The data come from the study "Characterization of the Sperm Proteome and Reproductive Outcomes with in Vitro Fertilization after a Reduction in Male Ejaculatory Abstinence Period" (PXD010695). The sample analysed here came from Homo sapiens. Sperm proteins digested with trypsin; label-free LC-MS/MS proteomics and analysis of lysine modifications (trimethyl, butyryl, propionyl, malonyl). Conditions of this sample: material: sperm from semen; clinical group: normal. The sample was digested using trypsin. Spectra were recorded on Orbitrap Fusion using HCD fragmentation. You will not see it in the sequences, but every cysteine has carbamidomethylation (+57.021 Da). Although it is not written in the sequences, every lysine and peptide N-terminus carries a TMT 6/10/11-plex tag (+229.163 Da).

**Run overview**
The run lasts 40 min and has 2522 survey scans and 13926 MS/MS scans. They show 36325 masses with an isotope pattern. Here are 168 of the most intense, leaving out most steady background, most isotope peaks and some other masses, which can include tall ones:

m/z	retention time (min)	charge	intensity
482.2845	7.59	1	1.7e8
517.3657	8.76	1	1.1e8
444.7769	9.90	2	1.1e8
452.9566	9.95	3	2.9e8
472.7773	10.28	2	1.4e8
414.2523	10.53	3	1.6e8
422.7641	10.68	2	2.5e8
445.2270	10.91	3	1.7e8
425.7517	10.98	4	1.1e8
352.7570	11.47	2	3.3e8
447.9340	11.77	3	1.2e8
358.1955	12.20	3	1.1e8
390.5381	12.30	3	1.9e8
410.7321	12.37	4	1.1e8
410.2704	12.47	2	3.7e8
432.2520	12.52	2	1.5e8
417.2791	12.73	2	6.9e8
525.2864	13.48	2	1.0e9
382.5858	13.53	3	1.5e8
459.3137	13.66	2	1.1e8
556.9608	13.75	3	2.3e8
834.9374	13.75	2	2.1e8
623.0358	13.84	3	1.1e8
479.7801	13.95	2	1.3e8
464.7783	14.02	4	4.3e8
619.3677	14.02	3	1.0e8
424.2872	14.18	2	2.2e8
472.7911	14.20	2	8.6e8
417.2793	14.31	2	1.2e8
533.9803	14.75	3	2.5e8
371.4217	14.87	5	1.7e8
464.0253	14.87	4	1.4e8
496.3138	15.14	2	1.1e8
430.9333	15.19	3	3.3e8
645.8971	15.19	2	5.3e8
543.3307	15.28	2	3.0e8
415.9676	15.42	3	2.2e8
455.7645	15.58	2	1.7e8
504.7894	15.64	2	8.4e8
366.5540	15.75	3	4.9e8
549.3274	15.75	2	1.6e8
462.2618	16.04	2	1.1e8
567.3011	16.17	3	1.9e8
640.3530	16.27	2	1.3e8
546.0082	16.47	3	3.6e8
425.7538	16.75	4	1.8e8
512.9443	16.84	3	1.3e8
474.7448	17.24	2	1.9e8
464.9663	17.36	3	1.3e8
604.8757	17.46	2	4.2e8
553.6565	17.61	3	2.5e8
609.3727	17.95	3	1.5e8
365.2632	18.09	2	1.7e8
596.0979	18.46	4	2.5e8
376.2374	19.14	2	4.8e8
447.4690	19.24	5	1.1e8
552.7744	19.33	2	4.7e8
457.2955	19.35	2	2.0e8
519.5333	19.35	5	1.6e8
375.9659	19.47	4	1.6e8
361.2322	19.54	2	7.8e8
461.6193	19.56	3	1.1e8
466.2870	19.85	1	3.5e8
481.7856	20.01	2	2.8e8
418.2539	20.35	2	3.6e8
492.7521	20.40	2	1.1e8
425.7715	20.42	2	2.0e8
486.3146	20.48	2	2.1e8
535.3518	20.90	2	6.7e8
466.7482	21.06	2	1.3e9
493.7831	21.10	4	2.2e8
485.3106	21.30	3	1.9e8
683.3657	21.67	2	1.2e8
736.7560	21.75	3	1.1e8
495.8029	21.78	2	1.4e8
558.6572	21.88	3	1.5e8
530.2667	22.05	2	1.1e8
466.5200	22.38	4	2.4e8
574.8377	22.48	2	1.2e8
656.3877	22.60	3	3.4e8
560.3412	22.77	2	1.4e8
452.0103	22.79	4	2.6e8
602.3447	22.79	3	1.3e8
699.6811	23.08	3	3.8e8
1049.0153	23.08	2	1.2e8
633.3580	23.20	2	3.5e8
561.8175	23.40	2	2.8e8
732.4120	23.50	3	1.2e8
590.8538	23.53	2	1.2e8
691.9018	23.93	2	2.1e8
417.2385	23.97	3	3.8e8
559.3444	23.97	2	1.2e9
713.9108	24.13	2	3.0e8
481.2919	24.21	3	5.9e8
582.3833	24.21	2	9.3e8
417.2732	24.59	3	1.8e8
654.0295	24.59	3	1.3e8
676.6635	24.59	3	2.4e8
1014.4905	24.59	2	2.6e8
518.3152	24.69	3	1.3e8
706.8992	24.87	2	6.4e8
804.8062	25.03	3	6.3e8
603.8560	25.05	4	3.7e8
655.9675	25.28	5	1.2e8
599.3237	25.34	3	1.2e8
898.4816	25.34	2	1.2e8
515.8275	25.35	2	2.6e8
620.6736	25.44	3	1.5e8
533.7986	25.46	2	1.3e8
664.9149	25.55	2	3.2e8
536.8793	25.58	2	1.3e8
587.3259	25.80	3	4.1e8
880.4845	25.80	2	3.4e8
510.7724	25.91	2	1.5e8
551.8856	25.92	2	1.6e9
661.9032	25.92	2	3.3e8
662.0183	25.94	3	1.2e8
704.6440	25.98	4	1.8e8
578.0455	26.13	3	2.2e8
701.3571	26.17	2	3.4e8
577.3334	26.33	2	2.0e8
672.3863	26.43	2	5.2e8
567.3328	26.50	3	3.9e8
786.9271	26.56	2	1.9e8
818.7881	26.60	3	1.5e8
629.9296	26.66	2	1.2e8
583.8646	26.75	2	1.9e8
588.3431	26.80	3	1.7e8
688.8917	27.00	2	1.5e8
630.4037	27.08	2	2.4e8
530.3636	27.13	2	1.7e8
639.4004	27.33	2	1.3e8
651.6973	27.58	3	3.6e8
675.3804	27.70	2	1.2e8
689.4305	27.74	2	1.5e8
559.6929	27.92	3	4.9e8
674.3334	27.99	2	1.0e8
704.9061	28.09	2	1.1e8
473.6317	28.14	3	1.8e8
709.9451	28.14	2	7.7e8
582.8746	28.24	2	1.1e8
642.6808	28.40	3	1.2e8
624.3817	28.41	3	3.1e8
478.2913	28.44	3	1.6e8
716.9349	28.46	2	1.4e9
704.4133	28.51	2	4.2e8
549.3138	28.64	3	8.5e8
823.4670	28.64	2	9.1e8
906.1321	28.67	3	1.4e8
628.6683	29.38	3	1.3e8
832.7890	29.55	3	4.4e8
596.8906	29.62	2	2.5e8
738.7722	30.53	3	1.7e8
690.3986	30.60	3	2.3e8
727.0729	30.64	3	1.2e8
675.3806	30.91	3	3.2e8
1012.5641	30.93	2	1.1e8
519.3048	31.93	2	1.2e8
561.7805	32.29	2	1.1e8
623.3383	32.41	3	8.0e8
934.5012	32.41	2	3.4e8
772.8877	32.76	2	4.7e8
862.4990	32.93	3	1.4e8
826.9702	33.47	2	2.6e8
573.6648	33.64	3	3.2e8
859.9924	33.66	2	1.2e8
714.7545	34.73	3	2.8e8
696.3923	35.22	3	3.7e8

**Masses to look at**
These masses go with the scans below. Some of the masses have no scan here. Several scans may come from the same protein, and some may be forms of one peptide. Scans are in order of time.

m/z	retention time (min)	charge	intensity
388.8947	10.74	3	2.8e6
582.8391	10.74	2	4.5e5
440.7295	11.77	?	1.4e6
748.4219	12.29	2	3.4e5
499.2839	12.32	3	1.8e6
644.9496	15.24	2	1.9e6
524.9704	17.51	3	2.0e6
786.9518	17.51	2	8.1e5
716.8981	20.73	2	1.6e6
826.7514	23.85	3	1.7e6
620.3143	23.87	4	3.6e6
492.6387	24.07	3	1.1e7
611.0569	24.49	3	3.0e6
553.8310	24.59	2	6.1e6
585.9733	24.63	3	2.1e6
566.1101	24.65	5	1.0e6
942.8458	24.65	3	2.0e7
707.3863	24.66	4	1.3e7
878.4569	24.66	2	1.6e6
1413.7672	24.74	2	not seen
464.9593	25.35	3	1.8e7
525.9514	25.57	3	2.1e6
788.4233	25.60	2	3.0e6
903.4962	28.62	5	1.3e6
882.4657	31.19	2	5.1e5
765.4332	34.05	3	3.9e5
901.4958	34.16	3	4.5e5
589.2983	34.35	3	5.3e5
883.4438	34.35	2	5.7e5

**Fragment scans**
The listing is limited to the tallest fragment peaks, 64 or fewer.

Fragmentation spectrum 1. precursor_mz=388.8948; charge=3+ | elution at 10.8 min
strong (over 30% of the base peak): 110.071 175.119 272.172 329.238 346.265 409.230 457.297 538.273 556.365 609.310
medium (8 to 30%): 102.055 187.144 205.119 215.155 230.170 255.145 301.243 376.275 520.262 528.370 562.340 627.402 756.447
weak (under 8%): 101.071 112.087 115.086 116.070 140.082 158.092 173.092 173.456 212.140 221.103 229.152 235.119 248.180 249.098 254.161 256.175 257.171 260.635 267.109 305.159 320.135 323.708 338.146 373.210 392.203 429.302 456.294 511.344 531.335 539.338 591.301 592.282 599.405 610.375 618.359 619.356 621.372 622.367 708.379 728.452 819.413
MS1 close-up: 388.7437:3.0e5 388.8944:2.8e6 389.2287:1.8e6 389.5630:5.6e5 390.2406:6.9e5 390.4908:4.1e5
Ranking: {"VQVAEHPR": "confident"}
Source protein: N-acetylgalactosamine kinase (GALK2, Q01415)
Annotated peaks: immonium Q (101.071) | immonium E (102.055) | immonium H (110.071) | immonium R-NH3 (112.087) | y1-NH3 (158.092) | y1 (175.119) | y3^2 (205.119) | intact tag (230.170) | internal-HP (235.119) | internal-EH-H2O (249.098) | y2-H2O (254.161) | y2-NH3 (255.145) | y4-H2O^2 (260.635) | internal-EH (267.109) | y2 (272.172) | a1 (301.243) | y5^2 (305.159) | internal-AEH-H2O (320.135) | b1 (329.238) | internal-AEH (338.146) | y3-NH3 (392.203) | y3 (409.230) | a2 (429.302) | b2 (457.297) | y4-H2O (520.262) | a3 (528.370) | y4 (538.273) | b3-NH3 (539.338) | b3 (556.365) | y5-H2O (591.301) | y5-NH3 (592.282) | a4 (599.405) | y5 (609.310) | b4-NH3 (610.375) | b4 (627.402) | y6 (708.379) | a5 (728.452) | b5 (756.447) | y7-NH3 (819.413)

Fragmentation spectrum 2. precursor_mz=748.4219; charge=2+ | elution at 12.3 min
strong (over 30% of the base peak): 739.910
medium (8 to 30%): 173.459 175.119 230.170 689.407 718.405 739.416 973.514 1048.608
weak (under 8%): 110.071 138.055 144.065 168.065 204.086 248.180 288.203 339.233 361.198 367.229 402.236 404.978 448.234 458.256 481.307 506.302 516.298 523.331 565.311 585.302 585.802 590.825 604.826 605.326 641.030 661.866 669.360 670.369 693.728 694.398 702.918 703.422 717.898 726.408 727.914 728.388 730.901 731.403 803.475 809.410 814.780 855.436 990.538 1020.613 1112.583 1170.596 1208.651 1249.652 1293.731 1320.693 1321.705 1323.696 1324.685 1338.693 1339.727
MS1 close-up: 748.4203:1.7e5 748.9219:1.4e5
Ranking: {"HRPTVVECLR": "probable"}
Source protein: AP-1 complex subunit gamma-like 2 (AP1G2, O75843)
Annotated peaks: immonium H (110.071) | y1 (175.119) | intact tag (230.170) | y2 (288.203) | a1 (339.233) | b1 (367.229) | b5-NH3^2 (402.236) | y3 (448.234) | b2-NH3 (506.302) | b7-NH3^2 (516.298) | b2 (523.331) | y9^2 (565.311) | b8^2 (604.826) | b4-H2O (703.422) | prec-H2O^2 (739.416) | prec-NH3^2 (739.910) | b5-NH3 (803.475) | y8 (973.514) | a7 (1020.613) | b7 (1048.608) | y9-NH3 (1112.583) | b8 (1208.651)

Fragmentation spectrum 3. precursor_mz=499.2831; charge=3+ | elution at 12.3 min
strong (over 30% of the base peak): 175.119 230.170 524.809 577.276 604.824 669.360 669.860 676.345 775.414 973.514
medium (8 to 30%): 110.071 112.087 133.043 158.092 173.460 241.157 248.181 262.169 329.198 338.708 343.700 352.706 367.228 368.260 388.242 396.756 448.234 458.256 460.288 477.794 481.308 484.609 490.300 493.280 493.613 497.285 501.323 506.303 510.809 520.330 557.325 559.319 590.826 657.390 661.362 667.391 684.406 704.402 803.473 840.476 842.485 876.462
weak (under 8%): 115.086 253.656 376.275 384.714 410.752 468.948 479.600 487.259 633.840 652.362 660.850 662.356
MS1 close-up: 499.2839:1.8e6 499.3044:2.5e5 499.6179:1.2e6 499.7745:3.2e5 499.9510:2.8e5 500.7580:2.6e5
Same neutral mass as scan 2, in a different charge state and at about the same time. Recurring here: scan 2's b1, b8^2, y1, y3 and y8.
Ranking: {"HRPTVVECLR": "confident"}
Source protein: AP-1 complex subunit gamma-like 2 (AP1G2, O75843)
Annotated peaks: immonium H (110.071) | immonium R-NH3 (112.087) | immonium C(cam) (133.043) | y1-NH3 (158.092) | y1 (175.119) | intact tag (230.170) | b2-NH3^2 (253.656) | b2^2 (262.169) | b4-NH3^2 (352.706) | b1 (367.228) | b5^2 (410.752) | y3 (448.234) | b6^2 (460.288) | y8^2 (487.259) | prec-H2O^3 (493.280) | prec-NH3^3 (493.613) | b2-NH3 (506.303) | b7^2 (524.809) | y4 (577.276) | b8^2 (604.824) | b9-H2O^2 (652.362) | b9^2 (661.362) | y5 (676.345) | b4-NH3 (704.402) | y6 (775.414) | b5-NH3 (803.473) | y7 (876.462) | y8 (973.514)

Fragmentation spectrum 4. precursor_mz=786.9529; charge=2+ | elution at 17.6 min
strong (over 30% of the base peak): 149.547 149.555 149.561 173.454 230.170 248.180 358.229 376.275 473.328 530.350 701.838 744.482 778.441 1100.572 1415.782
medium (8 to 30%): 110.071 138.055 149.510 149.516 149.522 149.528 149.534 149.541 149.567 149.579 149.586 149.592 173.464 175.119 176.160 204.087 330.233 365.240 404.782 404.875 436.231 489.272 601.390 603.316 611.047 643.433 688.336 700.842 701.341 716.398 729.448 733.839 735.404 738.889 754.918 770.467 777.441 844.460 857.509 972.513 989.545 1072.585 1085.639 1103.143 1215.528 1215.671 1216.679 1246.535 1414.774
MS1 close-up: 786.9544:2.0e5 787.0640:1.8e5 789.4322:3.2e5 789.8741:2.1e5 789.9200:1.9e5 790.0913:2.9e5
Ranking: {"QMNLQQQPK": "confident"}
Source protein: Serine/threonine-protein kinase PAK 1 (PAK1, Q13153) (or a close relative)
Annotated peaks: intact tag (230.170) | a1 (330.233) | b1 (358.229) | y1 (376.275) | y2 (473.328) | b2 (489.272) | y3 (601.390) | b3 (603.316) | b4 (716.398) | y4 (729.448) | prec-NH3^2 (778.441) | b5 (844.460) | y5 (857.509) | b6 (972.513) | a7 (1072.585) | b7 (1100.572) | y8 (1215.671) | y8 iso1 (1216.679)

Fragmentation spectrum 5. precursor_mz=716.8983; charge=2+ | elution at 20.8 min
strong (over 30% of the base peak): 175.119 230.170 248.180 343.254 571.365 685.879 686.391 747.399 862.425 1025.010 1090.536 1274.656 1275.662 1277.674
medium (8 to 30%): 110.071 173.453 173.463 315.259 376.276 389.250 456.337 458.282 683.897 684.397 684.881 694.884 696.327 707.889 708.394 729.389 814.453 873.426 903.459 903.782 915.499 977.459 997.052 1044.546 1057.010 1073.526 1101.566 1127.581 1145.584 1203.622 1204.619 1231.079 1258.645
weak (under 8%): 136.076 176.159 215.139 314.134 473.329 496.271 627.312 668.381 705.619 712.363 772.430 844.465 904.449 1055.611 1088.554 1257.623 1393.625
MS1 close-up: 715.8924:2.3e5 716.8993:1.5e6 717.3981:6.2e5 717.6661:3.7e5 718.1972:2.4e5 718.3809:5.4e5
Ranking: {"IIDDQTETIR": "confident"}
Source protein: Leucine-rich repeat and coiled-coil domain-containing protein 1 (LRRCC1, Q9C099)
Annotated peaks: y1 (175.119) | internal-TI (215.139) | intact tag (230.170) | a1 (315.259) | b1 (343.254) | y3 (389.250) | b2 (456.337) | b3 (571.365) | b4-H2O (668.381) | b4 (686.391) | prec-H2O^2 (707.889) | y6-H2O (729.389) | y6 (747.399) | b5 (814.453) | y7 (862.425) | b6 (915.499) | y8 (977.459) | b7 (1044.546) | y9 (1090.536) | b8-H2O (1127.581) | b8 (1145.584)

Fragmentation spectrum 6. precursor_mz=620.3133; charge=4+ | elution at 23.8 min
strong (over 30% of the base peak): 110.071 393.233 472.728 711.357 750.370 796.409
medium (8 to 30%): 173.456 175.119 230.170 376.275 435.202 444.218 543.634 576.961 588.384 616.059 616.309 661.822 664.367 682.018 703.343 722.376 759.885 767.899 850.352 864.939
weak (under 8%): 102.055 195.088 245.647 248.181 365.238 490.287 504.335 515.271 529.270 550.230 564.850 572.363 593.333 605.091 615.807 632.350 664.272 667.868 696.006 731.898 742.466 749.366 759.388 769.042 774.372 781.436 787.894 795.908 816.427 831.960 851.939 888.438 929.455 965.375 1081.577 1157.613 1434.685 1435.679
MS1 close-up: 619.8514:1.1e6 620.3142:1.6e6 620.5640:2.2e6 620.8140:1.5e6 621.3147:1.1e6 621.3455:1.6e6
Ranking: {"YPMEHGIVKDWNDMER": "confident"}
Source protein: Alpha-centractin (ACTR1A, P61163)
Annotated peaks: immonium E (102.055) | immonium H (110.071) | y1 (175.119) | internal-HG (195.088) | intact tag (230.170) | a1 (365.238) | b1 (393.233) | y3 (435.202) | b5^2 (444.218) | b6^2 (472.728) | b2 (490.287) | b7^2 (529.270) | b10^3 (543.634) | y4 (550.230) | internal-VKD (572.363) | y12^3 (576.961) | a3 (593.333) | prec-H2O^4 (615.807) | prec-NH3^4 (616.059) | prec-NH3^4 iso1 (616.309) | y8^2 (661.822) | y5 (664.272) | b13^3 (682.018) | y15^3 (696.006) | y9^2 (711.357) | a4 (722.376) | b4 (750.370) | y10-NH3^2 (759.388) | y10^2 (767.899) | y11-NH3^2 (787.894) | y11^2 (796.409) | y6 (850.352) | y12^2 (864.939) | y13^2 (929.455) | y7 (965.375)

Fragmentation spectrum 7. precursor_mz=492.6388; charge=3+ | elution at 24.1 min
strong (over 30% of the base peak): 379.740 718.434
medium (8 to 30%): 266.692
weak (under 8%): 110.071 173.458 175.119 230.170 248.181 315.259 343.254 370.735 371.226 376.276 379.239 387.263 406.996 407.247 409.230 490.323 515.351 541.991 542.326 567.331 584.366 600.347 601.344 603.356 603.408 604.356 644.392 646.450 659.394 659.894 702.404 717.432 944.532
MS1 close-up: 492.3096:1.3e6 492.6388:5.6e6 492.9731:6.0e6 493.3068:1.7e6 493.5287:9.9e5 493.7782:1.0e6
Ranking: {"IFLDPEKR": "confident"}
Source protein: Procollagen-lysine,2-oxoglutarate 5-dioxygenase 1 (PLOD1, Q02809)
Annotated peaks: y1 (175.119) | intact tag (230.170) | y2^2 (266.692) | a1 (315.259) | b1 (343.254) | y4-H2O^2 (370.735) | y4-NH3^2 (371.226) | y4^2 (379.740) | b2 (490.323) | y2-NH3 (515.351) | y7^2 (567.331) | b3 (603.408) | y3-NH3 (644.392) | b4 (718.434) | b6 (944.532)

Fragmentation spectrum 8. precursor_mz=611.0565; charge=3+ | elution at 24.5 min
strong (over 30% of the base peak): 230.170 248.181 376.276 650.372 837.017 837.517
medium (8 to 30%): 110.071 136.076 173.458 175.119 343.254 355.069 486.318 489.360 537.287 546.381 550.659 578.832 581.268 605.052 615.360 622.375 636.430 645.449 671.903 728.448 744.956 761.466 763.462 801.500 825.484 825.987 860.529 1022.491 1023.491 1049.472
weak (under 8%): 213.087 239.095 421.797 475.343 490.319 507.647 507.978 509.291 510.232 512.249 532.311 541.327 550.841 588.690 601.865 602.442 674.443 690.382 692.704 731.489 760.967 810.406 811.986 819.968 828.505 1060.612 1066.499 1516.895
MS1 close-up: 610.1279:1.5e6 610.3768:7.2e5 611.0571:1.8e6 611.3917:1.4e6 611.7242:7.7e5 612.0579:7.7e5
Ranking: {"IAKAEEELIK": "confident"}
Source protein: Isoform IIB of Myc box-dependent-interacting protein 1 (BIN1, O00499-2) (or a close relative)
Annotated peaks: intact tag (230.170) | b1 (343.254) | y1 (376.276) | b4^2 (421.797) | b5^2 (486.318) | y2 (489.360) | b6^2 (550.841) | y3 (602.442) | prec-H2O^3 (605.052) | b7^2 (615.360) | b8^2 (671.903) | b9^2 (728.448) | y4 (731.489) | y9^2 (744.956) | y5 (860.529) | y7 (1060.612)

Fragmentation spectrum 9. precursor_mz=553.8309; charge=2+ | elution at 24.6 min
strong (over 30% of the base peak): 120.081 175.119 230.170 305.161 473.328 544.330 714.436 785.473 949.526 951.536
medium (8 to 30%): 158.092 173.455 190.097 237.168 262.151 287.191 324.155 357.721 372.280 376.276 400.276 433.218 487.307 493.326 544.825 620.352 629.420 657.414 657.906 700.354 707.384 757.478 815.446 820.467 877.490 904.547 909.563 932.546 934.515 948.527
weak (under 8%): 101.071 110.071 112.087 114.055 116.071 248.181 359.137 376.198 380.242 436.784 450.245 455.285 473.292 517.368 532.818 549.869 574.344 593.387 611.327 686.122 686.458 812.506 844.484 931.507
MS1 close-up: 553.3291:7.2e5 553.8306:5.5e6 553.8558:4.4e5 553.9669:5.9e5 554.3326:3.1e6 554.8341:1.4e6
Ranking: {"GLSGIGAFR": "confident"}
Source protein: Disintegrin and metalloproteinase domain-containing protein 29 (ADAM29, Q9UKF5)
Annotated peaks: immonium R-NH3 (112.087) | immonium F (120.081) | y1-NH3 (158.092) | y1 (175.119) | intact tag (230.170) | b1 (287.191) | y2-NH3 (305.161) | a2 (372.280) | y3-NH3 (376.198) | b2 (400.276) | y4-NH3 (433.218) | y4 (450.245) | b3 (487.307) | b4 (544.330) | prec-H2O^2 (544.825) | y6 (620.352) | a5 (629.420) | b5 (657.414) | y7 (707.384) | b6 (714.436) | a7 (757.478) | b7 (785.473) | y8 (820.467) | a8 (904.547) | b8 (932.546)

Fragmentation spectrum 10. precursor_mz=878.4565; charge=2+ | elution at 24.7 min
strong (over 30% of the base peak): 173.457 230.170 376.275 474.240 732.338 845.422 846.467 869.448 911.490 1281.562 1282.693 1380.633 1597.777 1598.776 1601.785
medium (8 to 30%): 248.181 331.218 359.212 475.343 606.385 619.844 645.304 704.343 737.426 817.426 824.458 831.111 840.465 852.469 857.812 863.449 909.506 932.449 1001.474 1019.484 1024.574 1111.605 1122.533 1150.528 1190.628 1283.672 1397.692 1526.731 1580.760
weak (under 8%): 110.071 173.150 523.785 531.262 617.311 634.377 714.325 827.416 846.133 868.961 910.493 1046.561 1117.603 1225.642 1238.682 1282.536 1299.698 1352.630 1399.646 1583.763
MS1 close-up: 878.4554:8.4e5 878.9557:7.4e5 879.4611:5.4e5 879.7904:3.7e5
Ranking: {"EDGNSISSMMVK": "confident"}
Source protein: Solute carrier family 15 member 2 (SLC15A2, Q16348)
Annotated peaks: intact tag (230.170) | a1 (331.218) | b1 (359.212) | y1 (376.275) | b2 (474.240) | y2 (475.343) | b3 (531.262) | y3 (606.385) | a4 (617.311) | b4 (645.304) | a5 (704.343) | b5-H2O (714.325) | b5 (732.338) | y4 (737.426) | a6 (817.426) | y5 (824.458) | b6-H2O (827.416) | b6 (845.422) | prec-H2O^2 (869.448) | y6 (911.490) | b7 (932.449) | b8-H2O (1001.474) | b8 (1019.484) | y7 (1024.574) | y8 (1111.605) | a9 (1122.533) | b9 (1150.528) | y9 (1225.642) | b10 (1281.562) | a11 (1352.630) | b11 (1380.633) | y11 (1397.692)

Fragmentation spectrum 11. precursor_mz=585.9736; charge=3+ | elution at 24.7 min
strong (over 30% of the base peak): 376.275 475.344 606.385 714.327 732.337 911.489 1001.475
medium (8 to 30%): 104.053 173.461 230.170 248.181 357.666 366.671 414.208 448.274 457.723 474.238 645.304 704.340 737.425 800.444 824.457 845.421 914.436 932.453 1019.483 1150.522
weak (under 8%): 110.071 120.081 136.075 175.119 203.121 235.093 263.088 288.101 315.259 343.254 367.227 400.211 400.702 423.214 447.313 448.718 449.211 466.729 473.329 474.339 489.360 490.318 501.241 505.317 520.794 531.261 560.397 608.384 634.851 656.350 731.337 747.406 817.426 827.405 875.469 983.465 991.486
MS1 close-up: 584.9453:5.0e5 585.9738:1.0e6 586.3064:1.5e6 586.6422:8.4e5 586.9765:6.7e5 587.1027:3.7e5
Same neutral mass as scan 10, at another charge and at about the same time. The peaks in common include that scan's b8, b9, y1, y2, y3, y4, y5 and y6.
Ranking: {"EDGNSISSMMVK": "confident"}
Source protein: Solute carrier family 15 member 2 (SLC15A2, Q16348)
Annotated peaks: immonium M (104.053) | intact tag (230.170) | internal-MM-CO (235.093) | internal-MM (263.088) | y1 (376.275) | b2 (474.238) | y2 (475.344) | b3 (531.261) | y3 (606.385) | b4 (645.304) | a5 (704.340) | b5-H2O (714.327) | b5 (732.337) | y4 (737.425) | a6 (817.426) | y5 (824.457) | b6-H2O (827.405) | b6 (845.421) | y6 (911.489) | b7-H2O (914.436) | b7 (932.453) | a8 (991.486) | b8-H2O (1001.475) | b8 (1019.483) | b9 (1150.522)

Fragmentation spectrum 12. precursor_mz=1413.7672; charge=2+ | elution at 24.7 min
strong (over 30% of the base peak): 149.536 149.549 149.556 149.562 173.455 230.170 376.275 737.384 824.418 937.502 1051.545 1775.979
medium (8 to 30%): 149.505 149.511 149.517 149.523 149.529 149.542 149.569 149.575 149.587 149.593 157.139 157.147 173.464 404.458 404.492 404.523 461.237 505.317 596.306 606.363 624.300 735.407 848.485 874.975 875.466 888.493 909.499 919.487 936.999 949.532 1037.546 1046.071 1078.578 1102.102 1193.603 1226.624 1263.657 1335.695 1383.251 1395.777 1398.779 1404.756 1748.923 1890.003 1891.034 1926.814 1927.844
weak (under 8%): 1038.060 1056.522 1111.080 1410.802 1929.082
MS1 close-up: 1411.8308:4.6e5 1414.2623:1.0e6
Ranking: {"ACYLSINPQKDETLETEK": "confident"}
Source protein: Alpha-centractin (ACTR1A, P61163)
Annotated peaks: intact tag (230.170) | y1 (376.275) | b2 (461.237) | y2 (505.317) | a3 (596.306) | y3 (606.363) | b3 (624.300) | y4 (735.407) | b4 (737.384) | b5 (824.418) | y5 (848.485) | b11^2 (874.975) | y11^2 (888.493) | a6 (909.499) | b6-H2O (919.487) | y12-NH3^2 (936.999) | b6 (937.502) | y6 (949.532) | b14-H2O^2 (1037.546) | b14-NH3^2 (1038.060) | b7 (1051.545) | y7 (1078.578) | y15^2 (1102.102) | b15^2 (1111.080) | y8 (1193.603) | y17^2 (1263.657) | prec-H2O^2 (1404.756) | b11 (1748.923) | y11 (1775.979) | y12 (1890.003)

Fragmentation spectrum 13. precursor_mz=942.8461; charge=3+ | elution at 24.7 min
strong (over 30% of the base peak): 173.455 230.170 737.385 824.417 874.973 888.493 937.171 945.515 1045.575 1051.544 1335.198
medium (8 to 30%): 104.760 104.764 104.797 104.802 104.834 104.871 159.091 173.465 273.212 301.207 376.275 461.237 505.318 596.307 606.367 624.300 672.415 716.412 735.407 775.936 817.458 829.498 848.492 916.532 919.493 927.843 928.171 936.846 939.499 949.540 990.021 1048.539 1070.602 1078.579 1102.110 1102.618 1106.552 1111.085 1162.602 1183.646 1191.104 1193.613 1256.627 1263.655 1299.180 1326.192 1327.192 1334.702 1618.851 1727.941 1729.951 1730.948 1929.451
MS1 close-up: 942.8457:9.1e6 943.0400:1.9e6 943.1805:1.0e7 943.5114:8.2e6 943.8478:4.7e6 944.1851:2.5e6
Same neutral mass as scan 12, at another charge and at about the same time. Recurring here: that scan's y4, y5, y6, y7, y8, y11^2, y15^2 and y17^2.
Ranking: {"ACYLSINPQKDETLETEK": "confident"}
Source protein: Alpha-centractin (ACTR1A, P61163)
Annotated peaks: intact tag (230.170) | a1 (273.212) | b1 (301.207) | y1 (376.275) | b2 (461.237) | y2 (505.318) | a3 (596.307) | y3 (606.367) | b3 (624.300) | y4 (735.407) | b4 (737.385) | y9^2 (775.936) | b10^2 (817.458) | b5 (824.417) | y5 (848.492) | b11^2 (874.973) | y11^2 (888.493) | b6-H2O (919.493) | prec-H2O^3 (936.846) | prec-NH3^3 (937.171) | b12^2 (939.499) | y12^2 (945.515) | y6 (949.540) | b13^2 (990.021) | y14^2 (1045.575) | b7 (1051.544) | y7 (1078.579) | y15^2 (1102.110) | y15^2 iso1 (1102.618) | b15^2 (1111.085) | y16^2 (1183.646) | y8 (1193.613) | y17^2 (1263.655)

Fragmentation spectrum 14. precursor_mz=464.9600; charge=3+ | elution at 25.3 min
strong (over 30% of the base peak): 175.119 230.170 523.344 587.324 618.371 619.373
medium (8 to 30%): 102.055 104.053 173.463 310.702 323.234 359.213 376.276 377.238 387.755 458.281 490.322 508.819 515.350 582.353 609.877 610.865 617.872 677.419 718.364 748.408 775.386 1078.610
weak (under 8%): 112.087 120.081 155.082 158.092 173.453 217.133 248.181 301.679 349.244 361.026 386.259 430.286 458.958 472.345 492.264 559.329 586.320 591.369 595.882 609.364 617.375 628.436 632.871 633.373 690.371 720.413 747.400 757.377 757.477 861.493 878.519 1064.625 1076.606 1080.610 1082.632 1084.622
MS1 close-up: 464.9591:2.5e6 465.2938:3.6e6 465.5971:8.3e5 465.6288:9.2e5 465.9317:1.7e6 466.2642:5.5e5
Ranking: {"FLEELKR": "probable"}
Source protein: EF-hand calcium-binding domain-containing protein 3 (EFCAB3, Q8N7B9)
Annotated peaks: immonium E (102.055) | immonium R-NH3 (112.087) | immonium F (120.081) | y1-NH3 (158.092) | y1 (175.119) | intact tag (230.170) | y3^2 (323.234) | a1 (349.244) | b1 (377.238) | y4^2 (387.755) | prec-H2O^3 (458.958) | b2 (490.322) | y6^2 (508.819) | y2-NH3 (515.350) | a3 (591.369) | b6^2 (609.877) | y3-NH3 (628.436) | a4 (720.413) | b4 (748.408) | y4-NH3 (757.477) | b5 (861.493)
Probable co-eluting peptide: EVEMGPFK, 3+, precursor 465.60. Ions: y1 (376.276) | b2 (458.281) | y2 (523.344) | b3 (587.324) | y4 (677.419) | b4 (718.364) | b5 (775.386)

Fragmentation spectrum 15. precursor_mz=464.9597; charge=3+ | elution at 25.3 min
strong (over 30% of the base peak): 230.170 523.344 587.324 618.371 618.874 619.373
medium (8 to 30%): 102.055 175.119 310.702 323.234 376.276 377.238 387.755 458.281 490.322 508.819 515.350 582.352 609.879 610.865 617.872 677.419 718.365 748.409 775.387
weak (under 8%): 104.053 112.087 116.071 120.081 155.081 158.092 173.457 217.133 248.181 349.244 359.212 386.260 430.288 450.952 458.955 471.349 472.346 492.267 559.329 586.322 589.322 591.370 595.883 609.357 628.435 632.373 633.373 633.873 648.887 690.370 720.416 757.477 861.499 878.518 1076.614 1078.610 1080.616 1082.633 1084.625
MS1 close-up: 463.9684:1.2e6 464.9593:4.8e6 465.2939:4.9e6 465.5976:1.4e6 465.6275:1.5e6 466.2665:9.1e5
Same precursor as scan 14 and at about the same time. The peaks in common include that scan's b2, b4, b5, b6^2, y1, y3^2, y4^2 and y6^2.
Ranking: {"FLEELKR": "probable"}
Source protein: EF-hand calcium-binding domain-containing protein 3 (EFCAB3, Q8N7B9)
Annotated peaks: immonium E (102.055) | immonium R-NH3 (112.087) | immonium F (120.081) | y1-NH3 (158.092) | y1 (175.119) | intact tag (230.170) | y3^2 (323.234) | a1 (349.244) | b1 (377.238) | y4^2 (387.755) | prec-H2O^3 (458.955) | b2 (490.322) | y6^2 (508.819) | y2-NH3 (515.350) | a3 (591.370) | b6^2 (609.879) | y3-NH3 (628.435) | a4 (720.416) | b4 (748.409) | y4-NH3 (757.477) | b5 (861.499)
Probable co-eluting peptide: EVEMGPFK, 3+, precursor 465.60. Ions: y1 (376.276) | b2 (458.281) | y2 (523.344) | b3 (587.324) | y4 (677.419) | b4 (718.365) | b5 (775.387)

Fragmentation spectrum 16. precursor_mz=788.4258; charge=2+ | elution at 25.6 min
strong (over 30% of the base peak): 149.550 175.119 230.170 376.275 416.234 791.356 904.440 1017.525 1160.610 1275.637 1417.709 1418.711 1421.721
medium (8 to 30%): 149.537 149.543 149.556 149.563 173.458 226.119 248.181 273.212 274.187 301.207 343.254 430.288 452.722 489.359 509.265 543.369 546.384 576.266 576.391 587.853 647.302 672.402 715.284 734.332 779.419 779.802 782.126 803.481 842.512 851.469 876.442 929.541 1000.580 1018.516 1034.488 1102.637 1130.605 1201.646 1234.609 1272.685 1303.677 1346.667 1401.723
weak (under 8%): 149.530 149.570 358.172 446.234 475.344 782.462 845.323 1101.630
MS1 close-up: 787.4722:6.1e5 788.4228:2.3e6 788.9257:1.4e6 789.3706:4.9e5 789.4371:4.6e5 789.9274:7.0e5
Ranking: {"ADCASGILLAAER": "confident"}
Source protein: AP-1 complex subunit gamma-like 2 (AP1G2, O75843)
Annotated peaks: y1 (175.119) | intact tag (230.170) | a1 (273.212) | b1 (301.207) | y3-NH3 (358.172) | b2 (416.234) | y4 (446.234) | b3 (576.266) | b4 (647.302) | y6 (672.402) | b5 (734.332) | prec-H2O^2 (779.419) | b6 (791.356) | y8 (842.512) | a7 (876.442) | b7 (904.440) | y9 (929.541) | y10 (1000.580) | b8 (1017.525) | b9 (1130.605) | y11 (1160.610) | b10 (1201.646) | b11 (1272.685) | y12 (1275.637) | b12 (1401.723)

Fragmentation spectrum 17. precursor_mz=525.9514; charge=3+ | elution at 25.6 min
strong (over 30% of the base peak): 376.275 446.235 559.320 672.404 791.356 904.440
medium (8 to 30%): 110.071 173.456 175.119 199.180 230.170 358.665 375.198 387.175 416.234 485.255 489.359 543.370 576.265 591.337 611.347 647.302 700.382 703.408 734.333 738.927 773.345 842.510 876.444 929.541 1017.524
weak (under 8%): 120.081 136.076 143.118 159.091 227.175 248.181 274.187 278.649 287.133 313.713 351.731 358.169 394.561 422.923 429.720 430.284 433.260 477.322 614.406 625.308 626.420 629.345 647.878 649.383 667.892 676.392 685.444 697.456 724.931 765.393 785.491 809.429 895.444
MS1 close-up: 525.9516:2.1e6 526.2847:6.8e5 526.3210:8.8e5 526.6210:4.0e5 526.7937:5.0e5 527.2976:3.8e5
Same neutral mass as scan 16, at another charge and at about the same time. The peaks in common include scan 16's b6, b7, b8, y1, y4, y6, y8 and y9.
Ranking: {"ADCASGILLAAER": "confident"}
Source protein: AP-1 complex subunit gamma-like 2 (AP1G2, O75843)
Annotated peaks: y1 (175.119) | internal-IL-CO (199.180) | internal-IL (227.175) | intact tag (230.170) | y2-NH3 (287.133) | y3-NH3 (358.169) | y3 (375.198) | b2 (416.234) | y4 (446.235) | y5 (559.320) | b3 (576.265) | b4 (647.302) | y6 (672.404) | b5 (734.333) | b6-H2O (773.345) | y7 (785.491) | b6 (791.356) | y8 (842.510) | a7 (876.444) | b7 (904.440) | y9 (929.541) | b8 (1017.524)

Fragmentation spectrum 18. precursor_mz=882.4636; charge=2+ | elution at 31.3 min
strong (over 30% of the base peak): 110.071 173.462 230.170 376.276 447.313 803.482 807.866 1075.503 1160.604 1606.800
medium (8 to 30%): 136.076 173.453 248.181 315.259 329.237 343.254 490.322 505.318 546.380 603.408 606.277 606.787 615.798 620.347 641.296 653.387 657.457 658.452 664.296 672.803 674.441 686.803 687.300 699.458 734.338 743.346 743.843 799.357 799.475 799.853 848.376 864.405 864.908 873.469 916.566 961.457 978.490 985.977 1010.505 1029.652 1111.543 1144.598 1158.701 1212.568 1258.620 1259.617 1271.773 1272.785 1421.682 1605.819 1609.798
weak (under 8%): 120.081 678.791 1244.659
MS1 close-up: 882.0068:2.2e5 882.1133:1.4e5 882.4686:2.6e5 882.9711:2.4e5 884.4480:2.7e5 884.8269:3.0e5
Ranking: {"LYFTFQDDEK": "probable"}
Source protein: 3-phosphoinositide-dependent protein kinase 1 (PDPK1, O15530) (or a close relative)
Annotated peaks: immonium F (120.081) | immonium Y (136.076) | intact tag (230.170) | a1 (315.259) | b1 (343.254) | y1 (376.276) | y2 (505.318) | y3 (620.347) | b3 (653.387) | prec-H2O^2 (873.469) | y6 (1010.505) | y7 (1111.543) | b7 (1144.598) | y8 (1258.620) | b8 (1259.617) | y9 (1421.682)

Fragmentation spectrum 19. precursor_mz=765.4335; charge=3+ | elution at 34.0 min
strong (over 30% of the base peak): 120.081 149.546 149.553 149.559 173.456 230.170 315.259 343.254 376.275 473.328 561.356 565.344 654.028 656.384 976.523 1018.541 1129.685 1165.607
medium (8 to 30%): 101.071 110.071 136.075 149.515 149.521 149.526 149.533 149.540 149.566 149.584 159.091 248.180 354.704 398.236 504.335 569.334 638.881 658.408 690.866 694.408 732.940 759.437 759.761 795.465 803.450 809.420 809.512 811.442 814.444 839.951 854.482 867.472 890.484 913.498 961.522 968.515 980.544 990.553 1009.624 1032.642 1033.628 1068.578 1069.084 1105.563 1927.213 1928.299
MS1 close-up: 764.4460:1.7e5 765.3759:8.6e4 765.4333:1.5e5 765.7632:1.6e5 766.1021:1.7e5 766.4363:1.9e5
Ranking: no peptide assigned

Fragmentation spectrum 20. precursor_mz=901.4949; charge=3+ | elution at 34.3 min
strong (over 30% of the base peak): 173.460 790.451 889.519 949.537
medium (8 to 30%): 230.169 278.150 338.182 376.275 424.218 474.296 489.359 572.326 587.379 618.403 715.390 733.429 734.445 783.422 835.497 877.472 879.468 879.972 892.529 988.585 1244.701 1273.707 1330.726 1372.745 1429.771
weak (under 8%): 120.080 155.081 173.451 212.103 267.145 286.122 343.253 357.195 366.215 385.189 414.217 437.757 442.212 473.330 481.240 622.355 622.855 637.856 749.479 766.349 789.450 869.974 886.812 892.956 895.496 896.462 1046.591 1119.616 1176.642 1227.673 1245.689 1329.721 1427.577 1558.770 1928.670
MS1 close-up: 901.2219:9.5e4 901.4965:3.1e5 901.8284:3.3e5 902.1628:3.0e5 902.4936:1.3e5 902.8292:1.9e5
Ranking: {"IMLFTGGPPTQGPGMVVGDELK": "confident"}
Source protein: Protein transport protein Sec23B (SEC23B, Q15437)
Annotated peaks: immonium F (120.080) | internal-GP (155.081) | internal-GGP (212.103) | intact tag (230.169) | internal-PGM (286.122) | b1 (343.253) | y1 (376.275) | internal-PGMV (385.189) | internal-PPTQ (424.218) | b2 (474.296) | internal-PPTQG (481.240) | y2 (489.359) | b3 (587.379) | y3 (618.403) | y4 (733.429) | b4 (734.445) | y5 (790.451) | b5 (835.497) | y15^2 (877.472) | y6 (889.519) | prec-H2O^3 (895.496) | b7 (949.537) | y7 (988.585) | b8 (1046.591) | y9 (1176.642) | b10 (1244.701) | y10 (1273.707) | y11 (1330.726) | b11 (1372.745) | b12 (1429.771)

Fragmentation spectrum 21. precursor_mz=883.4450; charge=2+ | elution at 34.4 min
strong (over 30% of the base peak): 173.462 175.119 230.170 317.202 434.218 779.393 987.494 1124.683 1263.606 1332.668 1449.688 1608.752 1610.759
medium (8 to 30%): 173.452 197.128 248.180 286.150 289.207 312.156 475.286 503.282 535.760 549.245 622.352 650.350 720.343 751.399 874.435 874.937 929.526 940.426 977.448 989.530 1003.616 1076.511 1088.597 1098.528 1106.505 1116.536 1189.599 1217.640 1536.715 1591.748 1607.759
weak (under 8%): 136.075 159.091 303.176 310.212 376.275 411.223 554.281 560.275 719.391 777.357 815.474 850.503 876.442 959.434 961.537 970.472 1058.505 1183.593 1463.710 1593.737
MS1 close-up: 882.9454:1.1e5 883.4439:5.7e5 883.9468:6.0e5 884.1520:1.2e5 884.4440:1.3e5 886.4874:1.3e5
Ranking: {"SWFEPLVEDMQR": "confident"}
Source protein: Apolipoprotein E (APOE, P02649)
Annotated peaks: immonium W (159.091) | y1 (175.119) | intact tag (230.170) | y2-NH3 (286.150) | a1 (289.207) | y2 (303.176) | internal-PLV (310.212) | b1 (317.202) | y3 (434.218) | a2 (475.286) | b2 (503.282) | y4 (549.245) | internal-PLVED (554.281) | a3 (622.352) | b3 (650.350) | a4 (751.399) | y6 (777.357) | b4 (779.393) | prec-H2O^2 (874.435) | prec-NH3^2 (874.937) | b5 (876.442) | a6 (961.537) | y8-NH3 (970.472) | y8 (987.494) | b6 (989.530) | b7 (1088.597) | y9-H2O (1098.528) | y9 (1116.536) | b8 (1217.640) | y10 (1263.606) | b9 (1332.668) | y11 (1449.688) | b10 (1463.710)

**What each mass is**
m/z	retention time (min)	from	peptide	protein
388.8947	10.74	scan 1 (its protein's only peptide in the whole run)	VQVAEHPR	GALK2 (rests on one peptide)
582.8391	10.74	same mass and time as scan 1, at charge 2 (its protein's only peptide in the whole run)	VQVAEHPR	GALK2 (rests on one peptide)
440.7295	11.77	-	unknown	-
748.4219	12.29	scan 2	HRPTVVECLR	AP1G2
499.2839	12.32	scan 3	HRPTVVECLR	AP1G2
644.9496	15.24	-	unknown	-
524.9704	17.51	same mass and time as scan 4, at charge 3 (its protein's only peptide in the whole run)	QMNLQQQPK	PAK1 (or a close relative) (rests on one peptide)
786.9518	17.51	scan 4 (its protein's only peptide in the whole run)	QMNLQQQPK	PAK1 (or a close relative) (rests on one peptide)
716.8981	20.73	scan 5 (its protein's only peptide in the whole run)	IIDDQTETIR	LRRCC1 (rests on one peptide)
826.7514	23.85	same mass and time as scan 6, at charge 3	YPMEHGIVKDWNDMER	ACTR1A
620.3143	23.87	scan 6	YPMEHGIVKDWNDMER	ACTR1A
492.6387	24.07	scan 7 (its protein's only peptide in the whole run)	IFLDPEKR	PLOD1 (rests on one peptide)
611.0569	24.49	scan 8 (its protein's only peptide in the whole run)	IAKAEEELIK	BIN1 (or a close relative) (rests on one peptide)
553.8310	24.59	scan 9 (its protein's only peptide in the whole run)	GLSGIGAFR	ADAM29 (rests on one peptide)
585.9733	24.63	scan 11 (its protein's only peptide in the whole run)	EDGNSISSMMVK	SLC15A2 (rests on one peptide)
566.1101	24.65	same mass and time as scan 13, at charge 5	ACYLSINPQKDETLETEK	ACTR1A
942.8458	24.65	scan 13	ACYLSINPQKDETLETEK	ACTR1A
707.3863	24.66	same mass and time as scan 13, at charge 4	ACYLSINPQKDETLETEK	ACTR1A
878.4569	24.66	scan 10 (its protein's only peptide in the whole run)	EDGNSISSMMVK	SLC15A2 (rests on one peptide)
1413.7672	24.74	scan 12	ACYLSINPQKDETLETEK	ACTR1A
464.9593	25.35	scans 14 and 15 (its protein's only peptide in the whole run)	FLEELKR	EFCAB3 (rests on one peptide)
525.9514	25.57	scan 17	ADCASGILLAAER	AP1G2
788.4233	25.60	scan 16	ADCASGILLAAER	AP1G2
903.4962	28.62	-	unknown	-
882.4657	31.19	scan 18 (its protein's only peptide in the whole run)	LYFTFQDDEK	PDPK1 (or a close relative) (rests on one peptide)
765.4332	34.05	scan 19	unknown	-
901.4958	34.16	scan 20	IMLFTGGPPTQGPGMVVGDELK	SEC23B
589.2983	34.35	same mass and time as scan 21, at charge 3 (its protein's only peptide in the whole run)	SWFEPLVEDMQR	APOE (rests on one peptide)
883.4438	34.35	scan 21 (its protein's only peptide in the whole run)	SWFEPLVEDMQR	APOE (rests on one peptide)

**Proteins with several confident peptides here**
- Scans 2, 3, 16 and 17: 2 peptides of AP-1 complex subunit gamma-like 2 (AP1G2, O75843). These scans cover residues 347-356 and 399-411 of its 785 residues.
- Scans 6, 12 and 13: 2 peptides of Alpha-centractin (ACTR1A, P61163). These scans cover residues 73-88 and 221-238 of its 376 residues.